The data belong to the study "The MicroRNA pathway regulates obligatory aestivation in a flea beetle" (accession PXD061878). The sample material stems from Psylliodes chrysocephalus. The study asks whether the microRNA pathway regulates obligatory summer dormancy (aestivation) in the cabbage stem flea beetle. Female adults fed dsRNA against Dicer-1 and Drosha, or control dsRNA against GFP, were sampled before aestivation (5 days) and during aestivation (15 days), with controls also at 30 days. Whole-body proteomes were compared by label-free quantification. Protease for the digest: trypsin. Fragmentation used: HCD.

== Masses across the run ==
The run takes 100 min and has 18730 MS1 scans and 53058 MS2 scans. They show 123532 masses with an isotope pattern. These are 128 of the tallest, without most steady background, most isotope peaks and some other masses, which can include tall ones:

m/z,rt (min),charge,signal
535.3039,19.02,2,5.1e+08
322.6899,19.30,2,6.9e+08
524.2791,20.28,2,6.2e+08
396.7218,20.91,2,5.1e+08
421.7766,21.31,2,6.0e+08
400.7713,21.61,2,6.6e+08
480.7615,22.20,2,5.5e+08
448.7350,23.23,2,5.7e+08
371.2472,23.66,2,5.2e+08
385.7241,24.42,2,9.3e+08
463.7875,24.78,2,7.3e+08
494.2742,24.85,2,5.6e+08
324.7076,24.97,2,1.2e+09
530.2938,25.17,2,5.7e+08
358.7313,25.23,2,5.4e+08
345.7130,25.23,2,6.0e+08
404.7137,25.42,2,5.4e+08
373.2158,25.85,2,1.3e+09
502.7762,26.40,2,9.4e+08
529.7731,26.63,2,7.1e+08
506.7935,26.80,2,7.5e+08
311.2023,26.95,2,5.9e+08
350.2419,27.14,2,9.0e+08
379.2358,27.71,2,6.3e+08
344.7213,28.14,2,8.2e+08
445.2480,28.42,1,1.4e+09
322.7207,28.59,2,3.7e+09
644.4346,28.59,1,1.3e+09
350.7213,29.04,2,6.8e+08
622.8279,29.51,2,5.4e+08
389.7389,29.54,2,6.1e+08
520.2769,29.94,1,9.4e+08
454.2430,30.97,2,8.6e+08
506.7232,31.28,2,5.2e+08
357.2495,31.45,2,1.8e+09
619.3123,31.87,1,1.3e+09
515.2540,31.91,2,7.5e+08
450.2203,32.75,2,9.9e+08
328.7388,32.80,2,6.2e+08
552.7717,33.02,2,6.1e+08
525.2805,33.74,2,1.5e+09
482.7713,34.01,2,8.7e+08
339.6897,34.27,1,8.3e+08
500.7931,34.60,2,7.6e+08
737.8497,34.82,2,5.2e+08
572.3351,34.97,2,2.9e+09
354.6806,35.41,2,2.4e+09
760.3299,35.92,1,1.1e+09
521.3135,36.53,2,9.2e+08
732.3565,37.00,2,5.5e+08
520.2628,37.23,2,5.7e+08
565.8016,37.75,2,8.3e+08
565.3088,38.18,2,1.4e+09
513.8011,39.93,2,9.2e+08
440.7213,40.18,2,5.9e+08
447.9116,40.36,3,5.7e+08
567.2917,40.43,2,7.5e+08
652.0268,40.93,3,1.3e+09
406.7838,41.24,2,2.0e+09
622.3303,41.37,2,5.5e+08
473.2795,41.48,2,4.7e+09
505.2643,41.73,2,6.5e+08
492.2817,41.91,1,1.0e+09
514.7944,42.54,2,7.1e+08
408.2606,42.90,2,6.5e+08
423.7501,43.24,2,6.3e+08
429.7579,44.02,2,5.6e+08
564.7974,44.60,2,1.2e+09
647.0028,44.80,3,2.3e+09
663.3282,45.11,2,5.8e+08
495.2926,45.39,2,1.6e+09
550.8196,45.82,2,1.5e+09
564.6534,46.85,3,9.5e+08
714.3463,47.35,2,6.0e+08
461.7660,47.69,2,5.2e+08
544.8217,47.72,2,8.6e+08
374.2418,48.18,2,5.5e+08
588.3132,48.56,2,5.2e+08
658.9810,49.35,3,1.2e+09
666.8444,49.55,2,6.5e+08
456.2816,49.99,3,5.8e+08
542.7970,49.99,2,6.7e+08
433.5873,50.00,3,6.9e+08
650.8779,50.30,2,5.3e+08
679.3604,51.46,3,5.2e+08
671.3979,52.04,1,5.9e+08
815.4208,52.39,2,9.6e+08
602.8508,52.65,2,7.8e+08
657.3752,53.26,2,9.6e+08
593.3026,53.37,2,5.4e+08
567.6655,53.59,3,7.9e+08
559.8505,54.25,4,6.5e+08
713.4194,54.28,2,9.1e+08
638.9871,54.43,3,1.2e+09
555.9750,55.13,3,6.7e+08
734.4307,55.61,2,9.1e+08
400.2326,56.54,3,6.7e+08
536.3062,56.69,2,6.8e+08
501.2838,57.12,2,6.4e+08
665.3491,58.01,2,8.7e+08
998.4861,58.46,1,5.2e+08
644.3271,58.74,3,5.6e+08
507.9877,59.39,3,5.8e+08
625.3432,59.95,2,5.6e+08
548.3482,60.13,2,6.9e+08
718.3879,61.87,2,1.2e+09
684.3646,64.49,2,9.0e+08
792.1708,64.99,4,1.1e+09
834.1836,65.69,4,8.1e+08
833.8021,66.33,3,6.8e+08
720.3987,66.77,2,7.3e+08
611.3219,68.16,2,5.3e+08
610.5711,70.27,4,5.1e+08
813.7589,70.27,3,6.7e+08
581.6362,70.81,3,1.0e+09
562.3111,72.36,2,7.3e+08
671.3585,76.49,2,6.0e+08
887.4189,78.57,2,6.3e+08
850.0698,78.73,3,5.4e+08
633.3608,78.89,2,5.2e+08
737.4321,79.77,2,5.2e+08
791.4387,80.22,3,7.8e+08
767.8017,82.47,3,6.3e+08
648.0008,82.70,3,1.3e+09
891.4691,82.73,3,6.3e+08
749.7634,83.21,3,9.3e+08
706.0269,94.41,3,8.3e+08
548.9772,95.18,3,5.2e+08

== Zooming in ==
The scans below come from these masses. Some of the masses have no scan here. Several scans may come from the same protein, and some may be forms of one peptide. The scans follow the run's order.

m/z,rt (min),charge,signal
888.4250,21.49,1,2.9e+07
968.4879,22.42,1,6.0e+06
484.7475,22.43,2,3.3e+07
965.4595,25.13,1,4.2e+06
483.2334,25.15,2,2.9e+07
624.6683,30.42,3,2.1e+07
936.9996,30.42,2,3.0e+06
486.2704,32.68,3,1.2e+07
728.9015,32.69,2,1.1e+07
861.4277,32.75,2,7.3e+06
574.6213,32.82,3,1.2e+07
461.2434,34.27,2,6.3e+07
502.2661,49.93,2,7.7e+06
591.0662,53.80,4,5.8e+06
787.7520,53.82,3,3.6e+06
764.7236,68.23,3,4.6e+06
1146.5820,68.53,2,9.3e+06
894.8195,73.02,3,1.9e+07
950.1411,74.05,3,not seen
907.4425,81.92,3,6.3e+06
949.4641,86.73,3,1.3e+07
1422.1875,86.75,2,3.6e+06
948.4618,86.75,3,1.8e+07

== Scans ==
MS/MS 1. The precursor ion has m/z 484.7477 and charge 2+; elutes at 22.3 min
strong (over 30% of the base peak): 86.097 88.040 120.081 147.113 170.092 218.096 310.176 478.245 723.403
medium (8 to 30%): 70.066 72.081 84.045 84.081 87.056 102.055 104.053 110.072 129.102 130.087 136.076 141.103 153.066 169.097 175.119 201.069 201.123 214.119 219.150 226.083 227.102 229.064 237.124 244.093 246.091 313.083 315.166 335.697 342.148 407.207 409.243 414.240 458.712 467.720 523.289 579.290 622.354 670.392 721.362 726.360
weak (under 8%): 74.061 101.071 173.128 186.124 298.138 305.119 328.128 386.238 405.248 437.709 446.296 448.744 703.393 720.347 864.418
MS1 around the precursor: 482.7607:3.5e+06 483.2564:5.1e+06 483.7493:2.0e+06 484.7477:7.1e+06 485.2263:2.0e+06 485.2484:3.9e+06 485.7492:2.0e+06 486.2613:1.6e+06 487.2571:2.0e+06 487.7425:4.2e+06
Interpretation: NMTVNVYK
Chance of being right: 99%
Alternative assignments: none found
Protein: Uncharacterized protein (PSYICH_LOCUS4384, A0A9P0CR35)
Marked peaks:
147.113 y1 +K
310.176 y2 +Y
409.243 y3 +V
523.289 y4 +N
622.354 y5 +V
723.403 y6 +T
246.091 b2 +NM
129.102 y1-H2O
130.087 y1-NH3
229.064 b2-NH3
87.056 a1
218.096 a2
315.166 internal-TVN
72.081 imm V
74.061 imm T
84.081 imm K-NH3
104.053 imm M
136.076 imm Y
Probable second peptide in the scan: ENFTAMTR (2+, m/z 485.23): y1 175.119, b2 244.093, y3 407.207, y4 478.245, y5 579.290, y6 726.360

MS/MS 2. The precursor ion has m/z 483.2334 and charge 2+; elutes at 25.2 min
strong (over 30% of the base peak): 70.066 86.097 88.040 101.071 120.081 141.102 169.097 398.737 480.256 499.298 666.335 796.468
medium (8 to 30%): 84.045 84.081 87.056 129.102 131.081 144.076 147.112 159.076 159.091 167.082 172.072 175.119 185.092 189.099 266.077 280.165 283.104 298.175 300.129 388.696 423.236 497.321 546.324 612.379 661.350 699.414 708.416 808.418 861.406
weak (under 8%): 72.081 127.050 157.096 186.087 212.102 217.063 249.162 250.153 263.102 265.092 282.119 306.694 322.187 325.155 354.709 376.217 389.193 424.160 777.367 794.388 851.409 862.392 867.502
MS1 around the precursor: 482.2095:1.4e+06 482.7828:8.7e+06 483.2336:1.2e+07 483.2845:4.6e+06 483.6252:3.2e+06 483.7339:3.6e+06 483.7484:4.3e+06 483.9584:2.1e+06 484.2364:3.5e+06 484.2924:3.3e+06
Interpretation: NGQWGTFR
Chance of being right: 99%
Alternative assignments: none found
Protein: Uncharacterized protein (PSYICH_LOCUS4384, A0A9P0CR35)
Marked peaks:
175.119 y1 +R
322.187 y2 +F
423.236 y3 +T
480.256 y4 +G
666.335 y5 +W
794.388 y6 +Q
851.409 y7 +G
172.072 b2 +NG
300.129 b3 +Q
325.155 y5-NH3++
777.367 y6-NH3
388.696 y6-H2O++
282.119 b3-H2O
283.104 b3-NH3
87.056 a1
144.076 a2
84.045 imm Q-NH3
101.071 imm Q
120.081 imm F
159.091 imm W

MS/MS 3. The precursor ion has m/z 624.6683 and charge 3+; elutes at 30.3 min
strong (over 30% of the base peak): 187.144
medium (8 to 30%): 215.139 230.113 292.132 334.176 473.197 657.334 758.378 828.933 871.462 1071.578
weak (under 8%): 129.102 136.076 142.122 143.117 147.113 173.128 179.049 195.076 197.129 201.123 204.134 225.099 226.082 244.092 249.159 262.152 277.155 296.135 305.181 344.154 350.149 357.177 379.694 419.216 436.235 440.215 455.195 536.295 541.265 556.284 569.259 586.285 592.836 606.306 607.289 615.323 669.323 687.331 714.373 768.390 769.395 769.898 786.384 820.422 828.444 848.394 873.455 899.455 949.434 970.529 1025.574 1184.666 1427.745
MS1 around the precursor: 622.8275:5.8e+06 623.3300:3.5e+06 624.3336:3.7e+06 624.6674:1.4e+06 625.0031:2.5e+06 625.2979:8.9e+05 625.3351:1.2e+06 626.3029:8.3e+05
Interpretation: TITQNEITVITTHNTGK isolated at M+1
Chance of being right: 99%
Alternative assignments: none found
Protein: Uncharacterized protein (PSYICH_LOCUS4384, A0A9P0CR35)
Marked peaks:
147.113 y1 +K
204.134 y2 +G
305.181 y3 +T
556.284 y5 +HN
657.334 y6 +T
758.378 y7 +T
379.694 y7++
871.462 y8 +I
436.235 y8++
970.529 y9 +V
1071.578 y10 +T
536.295 y10++
1184.666 y11 +I
592.836 y11++
1427.745 y13 +NE
714.373 y13++
828.933 y15++ +TQ
215.139 b2 +TI
687.331 b6
129.102 y1-H2O
769.395 y14-H2O++
769.898 y14-NH3++
820.422 y15-NH3++
197.129 b2-H2O
541.265 b5-NH3
669.323 b6-H2O
187.144 a2
173.128 internal-TV-CO
201.123 internal-TV
226.082 internal-NE-H2O
230.113 internal-TQ
244.092 internal-NE
344.154 internal-TQN
357.177 internal-NEI
473.197 internal-TQNE

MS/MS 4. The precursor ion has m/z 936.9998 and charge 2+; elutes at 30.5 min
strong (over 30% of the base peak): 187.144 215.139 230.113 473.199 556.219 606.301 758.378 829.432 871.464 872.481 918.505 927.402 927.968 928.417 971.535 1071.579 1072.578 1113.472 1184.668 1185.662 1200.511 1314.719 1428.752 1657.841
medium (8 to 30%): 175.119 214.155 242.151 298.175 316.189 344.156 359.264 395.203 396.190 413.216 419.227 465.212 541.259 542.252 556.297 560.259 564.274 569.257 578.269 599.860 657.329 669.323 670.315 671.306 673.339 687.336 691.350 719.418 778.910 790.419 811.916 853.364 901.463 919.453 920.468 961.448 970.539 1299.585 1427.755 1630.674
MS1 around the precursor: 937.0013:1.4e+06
Interpretation: TITQNEITVITTHNTGK isolated at M+2
Chance of being right: 99%
Alternative assignments: none found
Protein: Uncharacterized protein (PSYICH_LOCUS4384, A0A9P0CR35)
Marked peaks:
419.227 y4
657.329 y6 +TH
758.378 y7 +T
871.464 y8 +I
970.539 y9 +V
1071.579 y10 +T
1184.668 y11 +I
1427.755 y13 +NE
215.139 b2 +TI
316.189 b3 +T
687.336 b6 +QNE
901.463 b8 +IT
298.175 b3-H2O
541.259 b5-NH3
669.323 b6-H2O
670.315 b6-NH3
187.144 a2
344.156 internal-TQN
473.199 internal-TQNE
971.535 y9 M+1
1072.578 y10 M+1
1185.662 y11 M+1
1428.752 y13 M+1

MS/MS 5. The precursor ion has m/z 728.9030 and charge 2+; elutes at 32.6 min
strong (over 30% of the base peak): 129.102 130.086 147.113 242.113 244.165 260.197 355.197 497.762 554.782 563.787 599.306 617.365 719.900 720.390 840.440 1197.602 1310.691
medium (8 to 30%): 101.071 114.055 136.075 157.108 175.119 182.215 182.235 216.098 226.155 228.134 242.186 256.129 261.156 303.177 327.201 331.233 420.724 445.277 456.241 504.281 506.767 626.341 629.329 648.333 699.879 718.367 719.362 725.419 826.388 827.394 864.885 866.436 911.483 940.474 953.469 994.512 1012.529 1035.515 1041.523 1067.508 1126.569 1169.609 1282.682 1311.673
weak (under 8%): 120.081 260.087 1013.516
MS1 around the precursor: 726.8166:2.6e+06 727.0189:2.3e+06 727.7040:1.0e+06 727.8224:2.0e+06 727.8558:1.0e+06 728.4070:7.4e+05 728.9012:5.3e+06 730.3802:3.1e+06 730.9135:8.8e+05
Interpretation: RPQMLVDATNALK
Chance of being right: 99%
Alternative assignments: none found
Protein: Uncharacterized protein (PSYICH_LOCUS4384, A0A9P0CR35)
Marked peaks:
147.113 y1 +K
260.197 y2 +L
331.233 y3 +A
445.277 y4 +N
617.365 y6 +AT
626.341 b5
725.419 b6 +V
840.440 b7 +D
420.724 b7++
911.483 b8 +A
456.241 b8++
1012.529 b9 +T
506.767 b9++
1126.569 b10 +N
563.787 b10++
1197.602 b11 +A
599.306 b11++
1310.691 b12 +L
129.102 y1-H2O
130.086 y1-NH3
242.186 y2-H2O
1282.682 y12-H2O
994.512 b9-H2O
497.762 b9-H2O++
554.782 b10-H2O++
1169.609 a11
719.900 precursor-H2O++
720.390 precursor-NH3++
216.098 internal-TN
101.071 imm Q

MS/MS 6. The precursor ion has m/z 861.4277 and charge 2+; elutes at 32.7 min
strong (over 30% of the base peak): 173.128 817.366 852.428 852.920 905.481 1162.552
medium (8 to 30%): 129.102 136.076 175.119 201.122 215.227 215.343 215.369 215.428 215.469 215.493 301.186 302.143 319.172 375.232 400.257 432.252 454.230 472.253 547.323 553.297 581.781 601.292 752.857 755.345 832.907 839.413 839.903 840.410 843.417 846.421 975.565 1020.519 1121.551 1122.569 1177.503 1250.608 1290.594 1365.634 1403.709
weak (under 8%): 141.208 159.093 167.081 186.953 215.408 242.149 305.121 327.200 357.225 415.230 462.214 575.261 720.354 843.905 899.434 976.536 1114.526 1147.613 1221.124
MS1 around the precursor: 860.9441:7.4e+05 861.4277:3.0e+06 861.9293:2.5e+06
Interpretation: SIRDETDC(cam)SLIIGSR
Chance of being right: 99%
Alternative assignments: none found
Protein: Uncharacterized protein (PSYICH_LOCUS4384, A0A9P0CR35)
Marked peaks:
175.119 y1 +R
319.172 y3 +GS
432.252 y4 +I
905.481 y8
1020.519 y9 +D
1121.551 y10 +T
1250.608 y11 +E
1365.634 y12 +D
201.122 b2 +SI
357.225 b3 +R
472.253 b4 +D
601.292 b5 +E
817.366 b7 +TD
1177.503 b10 +C(cam)SL
1290.594 b11 +I
1403.709 b12 +I
302.143 y3-NH3
415.230 y4-NH3
752.857 y13-NH3++
173.128 a2
852.428 precursor-H2O++
852.920 precursor-NH3++

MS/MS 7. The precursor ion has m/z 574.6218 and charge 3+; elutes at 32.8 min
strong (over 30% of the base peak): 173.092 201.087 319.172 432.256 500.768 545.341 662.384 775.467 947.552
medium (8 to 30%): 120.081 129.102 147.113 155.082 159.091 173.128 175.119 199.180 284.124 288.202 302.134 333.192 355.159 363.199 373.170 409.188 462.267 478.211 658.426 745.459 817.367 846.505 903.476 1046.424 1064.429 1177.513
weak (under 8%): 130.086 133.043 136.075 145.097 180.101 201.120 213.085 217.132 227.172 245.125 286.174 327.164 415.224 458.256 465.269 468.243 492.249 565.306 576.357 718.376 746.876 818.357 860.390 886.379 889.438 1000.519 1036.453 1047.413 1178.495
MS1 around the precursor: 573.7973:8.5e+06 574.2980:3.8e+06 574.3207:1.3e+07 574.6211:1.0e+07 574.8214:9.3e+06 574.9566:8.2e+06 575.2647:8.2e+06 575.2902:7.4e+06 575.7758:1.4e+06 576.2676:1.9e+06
Same neutral mass as scan 6, in a different charge state and at about the same time. Shared peaks include scan 6's b2, b7, b10, y1, y3 and y4.
Interpretation: SIRDETDC(cam)SLIIGSR
Chance of being right: 99%
Alternative assignments: none found
Protein: Uncharacterized protein (PSYICH_LOCUS4384, A0A9P0CR35)
Marked peaks:
175.119 y1 +R
319.172 y3 +GS
432.256 y4 +I
545.341 y5 +I
658.426 y6 +L
745.459 y7 +S
201.120 b2 +SI
817.367 b7
409.188 b7++
1064.429 b9 +C(cam)S
1177.513 b10 +L
245.125 y2-NH3
1046.424 b9-H2O
173.128 a2
133.043 imm C(cam)
Probable second peptide in the scan: AETAISLVSTR (2+, m/z 574.32): b2 201.087, b3 302.134, y3 363.199, b4 373.170, y4 462.267, y6 662.384, y7 775.467, y8 846.505, y9 947.552

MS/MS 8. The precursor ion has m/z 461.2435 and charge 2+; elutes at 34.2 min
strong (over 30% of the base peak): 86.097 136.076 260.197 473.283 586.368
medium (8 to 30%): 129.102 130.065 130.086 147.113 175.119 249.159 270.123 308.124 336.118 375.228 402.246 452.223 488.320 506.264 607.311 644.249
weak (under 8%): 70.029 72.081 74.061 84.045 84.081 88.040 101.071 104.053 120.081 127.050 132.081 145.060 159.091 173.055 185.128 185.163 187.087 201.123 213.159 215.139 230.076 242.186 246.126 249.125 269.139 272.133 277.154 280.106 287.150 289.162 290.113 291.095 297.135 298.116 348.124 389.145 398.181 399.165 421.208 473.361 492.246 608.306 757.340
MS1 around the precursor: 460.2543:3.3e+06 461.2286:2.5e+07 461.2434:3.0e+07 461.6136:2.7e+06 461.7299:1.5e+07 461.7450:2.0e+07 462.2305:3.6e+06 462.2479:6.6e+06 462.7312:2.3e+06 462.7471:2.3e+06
Interpretation: DNGFIISR
Chance of being right: 60%
Alternative assignments: WKTMLDK, 10%; anything else, 30%
More than one peptide fits the precursor and some of the fragments.
Protein: Uncharacterized protein (PSYICH_LOCUS4384, A0A9P0CR35), if the peptide is right
Marked peaks under the best match:
175.119 y1 +R
375.228 y3 +IS
488.320 y4 +I
230.076 b2 +DN
88.040 a1
86.097 imm L/I
120.081 imm F

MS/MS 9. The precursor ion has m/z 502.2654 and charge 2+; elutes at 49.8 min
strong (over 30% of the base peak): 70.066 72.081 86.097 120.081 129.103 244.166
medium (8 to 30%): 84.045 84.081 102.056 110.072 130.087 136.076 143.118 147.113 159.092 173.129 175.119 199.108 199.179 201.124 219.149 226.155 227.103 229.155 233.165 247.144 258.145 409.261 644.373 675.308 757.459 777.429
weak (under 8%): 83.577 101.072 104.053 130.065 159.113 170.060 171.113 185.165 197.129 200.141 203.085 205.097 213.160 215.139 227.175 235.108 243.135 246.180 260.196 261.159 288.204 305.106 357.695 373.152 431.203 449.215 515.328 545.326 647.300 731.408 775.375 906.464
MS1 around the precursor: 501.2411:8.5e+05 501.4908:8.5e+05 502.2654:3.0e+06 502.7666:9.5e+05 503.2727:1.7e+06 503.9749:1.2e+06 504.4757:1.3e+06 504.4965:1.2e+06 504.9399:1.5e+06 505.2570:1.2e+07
Interpretation: PEFSWLPK
Chance of being right: 50%
Alternative assignments: anything else, 50%
Protein: Uncharacterized protein (PSYICH_LOCUS4384, A0A9P0CR35), if the peptide is right
Marked peaks:
147.113 y1 +K
244.166 y2 +P
777.429 y6
906.464 y7 +E
227.103 b2 +PE
129.103 y1-H2O
130.087 y1-NH3
226.155 y2-H2O
199.108 a2
235.108 internal-FS
70.066 imm P
84.045 imm E-H2O
84.081 imm K-NH3
86.097 imm L/I
102.056 imm E
120.081 imm F
159.092 imm W

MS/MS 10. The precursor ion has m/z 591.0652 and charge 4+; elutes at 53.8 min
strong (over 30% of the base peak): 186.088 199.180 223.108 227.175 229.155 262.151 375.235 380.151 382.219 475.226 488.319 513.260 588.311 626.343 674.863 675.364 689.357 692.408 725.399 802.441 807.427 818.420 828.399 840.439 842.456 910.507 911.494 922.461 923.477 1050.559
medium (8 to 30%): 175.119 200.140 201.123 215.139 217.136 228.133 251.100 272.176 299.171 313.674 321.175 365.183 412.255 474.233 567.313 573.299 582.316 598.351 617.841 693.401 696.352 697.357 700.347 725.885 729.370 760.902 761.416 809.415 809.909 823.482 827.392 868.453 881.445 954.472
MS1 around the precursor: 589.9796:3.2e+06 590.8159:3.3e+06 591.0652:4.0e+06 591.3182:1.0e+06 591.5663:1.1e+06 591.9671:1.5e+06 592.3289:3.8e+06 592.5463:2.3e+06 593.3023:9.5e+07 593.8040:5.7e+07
Interpretation: RPQMLVDATNALKDN(deam)GFIISR isolated at M+1
Chance of being right: 90%
Alternative assignments: none found
Protein: Uncharacterized protein (PSYICH_LOCUS4384, A0A9P0CR35)
Marked peaks:
175.119 y1 +R
262.151 y2 +S
375.235 y3 +I
488.319 y4 +I
692.408 y6 +GF
807.427 y7 +N(deam)
922.461 y8 +D
1050.559 y9 +K
582.316 y10++ +L
617.841 y11++ +A
674.863 y12++ +N
760.902 y14++ +AT
818.420 y15++ +D
382.219 b3 +RPQ
513.260 b4 +M
626.343 b5 +L
313.674 b5++
840.439 b7 +VD
729.370 b20+++
809.415 y15-H2O++
809.909 y15-NH3++
598.351 a5
186.088 internal-NA
199.180 internal-II-CO
201.123 internal-IS
227.175 internal-II
299.171 internal-NAL
675.364 y12++ M+1

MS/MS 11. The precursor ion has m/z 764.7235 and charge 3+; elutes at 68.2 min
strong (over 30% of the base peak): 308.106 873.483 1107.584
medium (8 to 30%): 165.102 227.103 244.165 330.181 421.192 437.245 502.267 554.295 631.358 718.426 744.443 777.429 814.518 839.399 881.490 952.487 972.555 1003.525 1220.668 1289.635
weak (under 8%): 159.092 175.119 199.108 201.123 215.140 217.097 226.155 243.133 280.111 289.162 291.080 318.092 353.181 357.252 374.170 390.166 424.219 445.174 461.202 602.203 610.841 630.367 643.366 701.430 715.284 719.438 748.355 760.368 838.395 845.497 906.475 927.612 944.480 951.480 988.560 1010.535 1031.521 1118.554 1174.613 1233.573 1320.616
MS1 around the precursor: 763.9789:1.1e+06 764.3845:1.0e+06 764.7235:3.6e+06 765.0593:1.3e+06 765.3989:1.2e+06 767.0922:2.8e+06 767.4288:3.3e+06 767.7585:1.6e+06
Interpretation: RPLTYIEVSDDPEFSWLPK
Chance of being right: 99%
Alternative assignments: none found
Protein: Uncharacterized protein (PSYICH_LOCUS4384, A0A9P0CR35)
Marked peaks:
244.165 y2 +PK
357.252 y3 +L
630.367 y5 +SW
777.429 y6 +F
906.475 y7 +E
1003.525 y8 +P
502.267 y8++
1118.554 y9 +D
1233.573 y10 +D
1320.616 y11 +S
631.358 b5
744.443 b6 +I
873.483 b7 +E
437.245 b7++
972.555 b8 +V
1174.613 b10 +SD
1289.635 b11 +D
226.155 y2-H2O
175.119 b3-H2O++
318.092 internal-SDD
374.170 internal-PEF
461.202 internal-PEFS
760.368 internal-PEFSWL
159.092 imm W

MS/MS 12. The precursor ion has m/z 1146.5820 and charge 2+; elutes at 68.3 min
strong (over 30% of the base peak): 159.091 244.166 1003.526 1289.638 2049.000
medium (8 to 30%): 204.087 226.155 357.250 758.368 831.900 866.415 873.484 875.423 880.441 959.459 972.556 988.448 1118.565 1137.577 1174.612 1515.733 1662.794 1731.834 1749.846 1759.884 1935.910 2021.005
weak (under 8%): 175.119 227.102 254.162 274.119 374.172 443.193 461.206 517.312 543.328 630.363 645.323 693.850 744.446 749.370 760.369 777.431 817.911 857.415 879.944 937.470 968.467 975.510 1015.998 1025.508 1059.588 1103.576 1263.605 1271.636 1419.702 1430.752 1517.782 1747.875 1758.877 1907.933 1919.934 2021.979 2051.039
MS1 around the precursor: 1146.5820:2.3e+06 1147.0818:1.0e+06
The same neutral mass as scan 11, at another charge and at about the same time. Recurring here: that scan's b10, b11, y2, y3, y5, y6, y8 and y9.
Interpretation: RPLTYIEVSDDPEFSWLPK
Chance of being right: 99%
Alternative assignments: none found
Protein: Uncharacterized protein (PSYICH_LOCUS4384, A0A9P0CR35)
Marked peaks:
244.166 y2 +PK
357.250 y3 +L
543.328 y4 +W
630.363 y5 +S
777.431 y6 +F
1003.526 y8 +PE
1118.565 y9 +D
254.162 b2 +RP
744.446 b6
873.484 b7 +E
972.556 b8 +V
1059.588 b9 +S
1174.612 b10 +D
1289.638 b11 +D
645.323 b11++
693.850 b12++ +P
1515.733 b13 +E
758.368 b13++
1662.794 b14 +F
831.900 b14++
1749.846 b15 +S
875.423 b15++
1935.910 b16 +W
968.467 b16++
2049.000 b17 +L
226.155 y2-H2O
2021.005 y17-H2O
2021.979 y17-NH3
1271.636 b11-H2O
749.370 b13-H2O++
1731.834 b15-H2O
866.415 b15-H2O++
959.459 b16-H2O++
1015.998 b17-H2O++
1907.933 a16
1137.577 precursor-H2O++
227.102 internal-PE
274.119 internal-SW
374.172 internal-PEF
461.206 internal-PEFS
760.369 internal-PEFSWL
159.091 imm W

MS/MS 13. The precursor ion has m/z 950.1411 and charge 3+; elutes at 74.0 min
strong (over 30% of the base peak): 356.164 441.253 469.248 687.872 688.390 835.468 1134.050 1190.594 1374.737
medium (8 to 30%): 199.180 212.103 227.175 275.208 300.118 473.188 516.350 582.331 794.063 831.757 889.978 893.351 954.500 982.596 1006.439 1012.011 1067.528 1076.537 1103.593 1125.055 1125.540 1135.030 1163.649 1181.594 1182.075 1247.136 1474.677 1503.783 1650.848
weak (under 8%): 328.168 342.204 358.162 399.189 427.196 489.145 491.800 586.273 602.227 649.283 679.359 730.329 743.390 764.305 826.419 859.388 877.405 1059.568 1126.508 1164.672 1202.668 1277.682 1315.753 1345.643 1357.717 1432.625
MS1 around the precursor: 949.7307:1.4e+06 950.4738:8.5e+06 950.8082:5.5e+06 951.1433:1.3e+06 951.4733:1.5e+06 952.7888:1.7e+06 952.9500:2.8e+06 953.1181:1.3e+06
Interpretation: C(pyrocam)VLILDEDEKFEPNSQIFGDQIKK
Chance of being right: 70%
Alternative assignments: anything else, 30%
Protein: Uncharacterized protein (PSYICH_LOCUS4384, A0A9P0CR35), if the peptide is right
Marked peaks:
275.208 y2 +KK
516.350 y4 +QI
688.390 y6 +GD
835.468 y7 +F
1163.649 y10 +SQI
1277.682 y11 +N
1374.737 y12 +P
687.872 y12++
1503.783 y13 +E
1650.848 y14 +F
889.978 y15++ +K
954.500 y16++ +E
1012.011 y17++ +D
1076.537 y18++ +E
1134.050 y19++ +D
1190.594 y20++ +L
1247.136 y21++ +I
831.757 y21+++
356.164 b3 +C(pyrocam)VL
469.248 b4 +I
582.331 b5 +L
1345.643 b11
1474.677 b12 +E
1357.717 y12-NH3
743.390 y13-H2O++
1067.528 y18-H2O++
1125.540 y19-NH3++
1181.594 y20-H2O++
1182.075 y20-NH3++
328.168 a3
441.253 a4
199.180 internal-LI-CO
212.103 internal-PN
227.175 internal-LI
342.204 internal-ILD
358.162 internal-LDE
427.196 internal-PNSQ
473.188 internal-LDED
489.145 internal-DEDE

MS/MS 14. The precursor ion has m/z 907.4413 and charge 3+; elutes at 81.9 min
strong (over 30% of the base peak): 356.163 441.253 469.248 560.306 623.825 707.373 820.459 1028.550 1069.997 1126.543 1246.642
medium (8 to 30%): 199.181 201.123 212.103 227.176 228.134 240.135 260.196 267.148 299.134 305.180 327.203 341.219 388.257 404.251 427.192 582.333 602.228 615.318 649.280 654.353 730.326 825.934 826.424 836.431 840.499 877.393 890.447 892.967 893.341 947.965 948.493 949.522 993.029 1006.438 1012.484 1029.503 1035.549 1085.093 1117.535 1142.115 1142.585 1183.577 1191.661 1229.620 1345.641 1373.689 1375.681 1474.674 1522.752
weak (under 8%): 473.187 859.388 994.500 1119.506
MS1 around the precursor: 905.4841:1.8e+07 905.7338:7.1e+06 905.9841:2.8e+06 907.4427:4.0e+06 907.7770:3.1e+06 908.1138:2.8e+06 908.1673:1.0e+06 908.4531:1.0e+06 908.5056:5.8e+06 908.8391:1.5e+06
Interpretation: C(pyrocam)VLILDEDEKFEPNSQIFGDQIK
Chance of being right: 70%
Alternative assignments: anything else, 30%
Protein: Uncharacterized protein (PSYICH_LOCUS4384, A0A9P0CR35), if the peptide is right
Marked peaks:
260.196 y2 +IK
388.257 y3 +Q
560.306 y5 +GD
707.373 y6 +F
820.459 y7 +I
1035.549 y9 +SQ
1246.642 y11 +PN
623.825 y11++
1375.681 y12 +E
1522.752 y13 +F
825.934 y14++ +K
890.447 y15++ +E
947.965 y16++ +D
1012.484 y17++ +E
1069.997 y18++ +D
1126.543 y19++ +L
356.163 b3 +C(pyrocam)VL
469.248 b4 +I
582.333 b5 +L
1345.641 b11
1474.674 b12 +E
1229.620 y11-NH3
615.318 y11-NH3++
1117.535 y19-H2O++
441.253 a4
199.181 internal-LI-CO
212.103 internal-PN
227.176 internal-LI
299.134 internal-PNS
427.192 internal-PNSQ
473.187 internal-LDED

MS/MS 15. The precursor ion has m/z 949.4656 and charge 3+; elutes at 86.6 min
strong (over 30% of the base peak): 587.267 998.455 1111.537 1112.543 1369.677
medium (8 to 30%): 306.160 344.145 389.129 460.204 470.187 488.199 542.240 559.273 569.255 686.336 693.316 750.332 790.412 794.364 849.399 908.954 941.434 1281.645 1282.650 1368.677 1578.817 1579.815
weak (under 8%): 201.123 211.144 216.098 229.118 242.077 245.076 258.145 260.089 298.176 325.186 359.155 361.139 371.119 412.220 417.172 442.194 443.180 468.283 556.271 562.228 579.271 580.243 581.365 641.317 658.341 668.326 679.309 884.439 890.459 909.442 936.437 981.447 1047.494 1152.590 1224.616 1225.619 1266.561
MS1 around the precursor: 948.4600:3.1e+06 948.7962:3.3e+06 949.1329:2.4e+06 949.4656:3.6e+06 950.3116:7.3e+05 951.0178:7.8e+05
Interpretation: GSDEVVVYSQSNPISGLLGFTNC(cam)LMR isolated at M+3
Chance of being right: 98%
Alternative assignments: none found
Protein: Uncharacterized protein (PSYICH_LOCUS4384, A0A9P0CR35)
Marked peaks:
306.160 y2 +MR
579.271 y4 +C(cam)L
693.316 y5 +N
794.364 y6 +T
941.434 y7 +F
998.455 y8 +G
1111.537 y9 +L
556.271 y9++
1224.616 y10 +L
1281.645 y11 +G
1368.677 y12 +S
1578.817 y14 +PI
260.089 b3 +GSD
389.129 b4 +E
488.199 b5 +V
587.267 b6 +V
686.336 b7 +V
849.399 b8 +Y
936.437 b9 +S
242.077 b3-H2O
371.119 b4-H2O
470.187 b5-H2O
569.255 b6-H2O
668.326 b7-H2O
460.204 a5
559.273 a6
658.341 a7
201.123 internal-IS
211.144 internal-PI
216.098 internal-SQ
229.118 internal-EV
245.076 internal-DE
258.145 internal-ISG
298.176 internal-PIS
325.186 internal-NPI
344.145 internal-DEV
412.220 internal-SNPI
417.172 internal-SQSN
468.283 internal-PISGL
581.365 internal-PISGLL
1112.543 y9 M+1
1225.619 y10 M+1
1282.650 y11 M+1
1369.677 y12 M+1
1579.815 y14 M+1

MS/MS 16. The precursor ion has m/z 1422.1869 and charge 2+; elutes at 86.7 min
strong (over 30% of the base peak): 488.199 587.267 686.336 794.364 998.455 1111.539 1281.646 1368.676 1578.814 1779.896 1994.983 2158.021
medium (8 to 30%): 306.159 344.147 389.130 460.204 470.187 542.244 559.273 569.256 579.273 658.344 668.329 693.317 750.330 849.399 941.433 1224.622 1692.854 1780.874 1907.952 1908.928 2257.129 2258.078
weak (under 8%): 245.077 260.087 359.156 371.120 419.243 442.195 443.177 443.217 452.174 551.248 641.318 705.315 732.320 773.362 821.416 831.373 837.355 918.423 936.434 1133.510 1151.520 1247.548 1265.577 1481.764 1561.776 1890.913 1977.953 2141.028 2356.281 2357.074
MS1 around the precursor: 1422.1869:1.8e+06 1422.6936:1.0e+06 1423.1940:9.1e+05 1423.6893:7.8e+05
Interpretation: GSDEVVVYSQSNPISGLLGFTNC(cam)LMR
Chance of being right: 99%
Alternative assignments: none found
Protein: Uncharacterized protein (PSYICH_LOCUS4384, A0A9P0CR35)
Marked peaks:
306.159 y2 +MR
419.243 y3 +L
579.273 y4 +C(cam)
693.317 y5 +N
794.364 y6 +T
941.433 y7 +F
998.455 y8 +G
1111.539 y9 +L
1224.622 y10 +L
1281.646 y11 +G
1368.676 y12 +S
1481.764 y13 +I
1578.814 y14 +P
1692.854 y15 +N
1779.896 y16 +S
1907.952 y17 +Q
1994.983 y18 +S
2257.129 y20 +VY
260.087 b3 +GSD
389.130 b4 +E
488.199 b5 +V
587.267 b6 +V
686.336 b7 +V
849.399 b8 +Y
936.434 b9 +S
1151.520 b11 +QS
1561.776 y14-NH3
1890.913 y17-NH3
1977.953 y18-NH3
2141.028 y19-NH3
371.120 b4-H2O
470.187 b5-H2O
569.256 b6-H2O
668.329 b7-H2O
918.423 b9-H2O
1133.510 b11-H2O
1247.548 b12-H2O
460.204 a5
559.273 a6
658.344 a7
245.077 internal-DE
344.147 internal-DEV
443.217 internal-DEVV

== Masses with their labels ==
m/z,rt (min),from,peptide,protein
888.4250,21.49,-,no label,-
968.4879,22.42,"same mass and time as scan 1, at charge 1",NMTVNVYK,Uncharacterized protein (A0A9P0CR35)
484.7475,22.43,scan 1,NMTVNVYK,Uncharacterized protein (A0A9P0CR35)
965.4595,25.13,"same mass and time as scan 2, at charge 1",NGQWGTFR,Uncharacterized protein (A0A9P0CR35)
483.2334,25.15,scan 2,NGQWGTFR,Uncharacterized protein (A0A9P0CR35)
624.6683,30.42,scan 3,TITQNEITVITTHNTGK isolated at M+1,Uncharacterized protein (A0A9P0CR35)
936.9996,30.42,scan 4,TITQNEITVITTHNTGK isolated at M+2,Uncharacterized protein (A0A9P0CR35)
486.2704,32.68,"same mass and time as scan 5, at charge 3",RPQMLVDATNALK,Uncharacterized protein (A0A9P0CR35)
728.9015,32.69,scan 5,RPQMLVDATNALK,Uncharacterized protein (A0A9P0CR35)
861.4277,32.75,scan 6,SIRDETDC(cam)SLIIGSR,Uncharacterized protein (A0A9P0CR35)
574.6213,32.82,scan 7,SIRDETDC(cam)SLIIGSR,Uncharacterized protein (A0A9P0CR35)
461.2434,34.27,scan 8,DNGFIISR (uncertain),"Uncharacterized protein (A0A9P0CR35), if the peptide is right"
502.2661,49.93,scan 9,PEFSWLPK (uncertain),"Uncharacterized protein (A0A9P0CR35), if the peptide is right"
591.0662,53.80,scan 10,RPQMLVDATNALKDN(deam)GFIISR isolated at M+1,Uncharacterized protein (A0A9P0CR35)
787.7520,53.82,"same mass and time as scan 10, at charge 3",RPQMLVDATNALKDN(deam)GFIISR isolated at M+1,Uncharacterized protein (A0A9P0CR35)
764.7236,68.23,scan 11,RPLTYIEVSDDPEFSWLPK,Uncharacterized protein (A0A9P0CR35)
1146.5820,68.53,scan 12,RPLTYIEVSDDPEFSWLPK,Uncharacterized protein (A0A9P0CR35)
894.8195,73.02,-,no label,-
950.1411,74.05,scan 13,C(pyrocam)VLILDEDEKFEPNSQIFGDQIKK (uncertain),"Uncharacterized protein (A0A9P0CR35), if the peptide is right"
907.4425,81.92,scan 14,C(pyrocam)VLILDEDEKFEPNSQIFGDQIK (uncertain),"Uncharacterized protein (A0A9P0CR35), if the peptide is right"
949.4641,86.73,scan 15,GSDEVVVYSQSNPISGLLGFTNC(cam)LMR isolated at M+3,Uncharacterized protein (A0A9P0CR35)
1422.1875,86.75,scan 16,GSDEVVVYSQSNPISGLLGFTNC(cam)LMR,Uncharacterized protein (A0A9P0CR35)
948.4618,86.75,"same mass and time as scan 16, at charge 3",GSDEVVVYSQSNPISGLLGFTNC(cam)LMR,Uncharacterized protein (A0A9P0CR35)

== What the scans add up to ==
- Scans 1, 2, 3, 4, 5, 6, 7, 10, 11, 12, 15 and 16: 8 peptides of Uncharacterized protein (PSYICH_LOCUS4384, A0A9P0CR35). These scans cover residues 1137-1151, 1155-1175, 1184-1200, 1213-1231, 1238-1263 and 1296-1311 of its 2276 residues. Scans 8, 9, 13 and 14 may belong here too.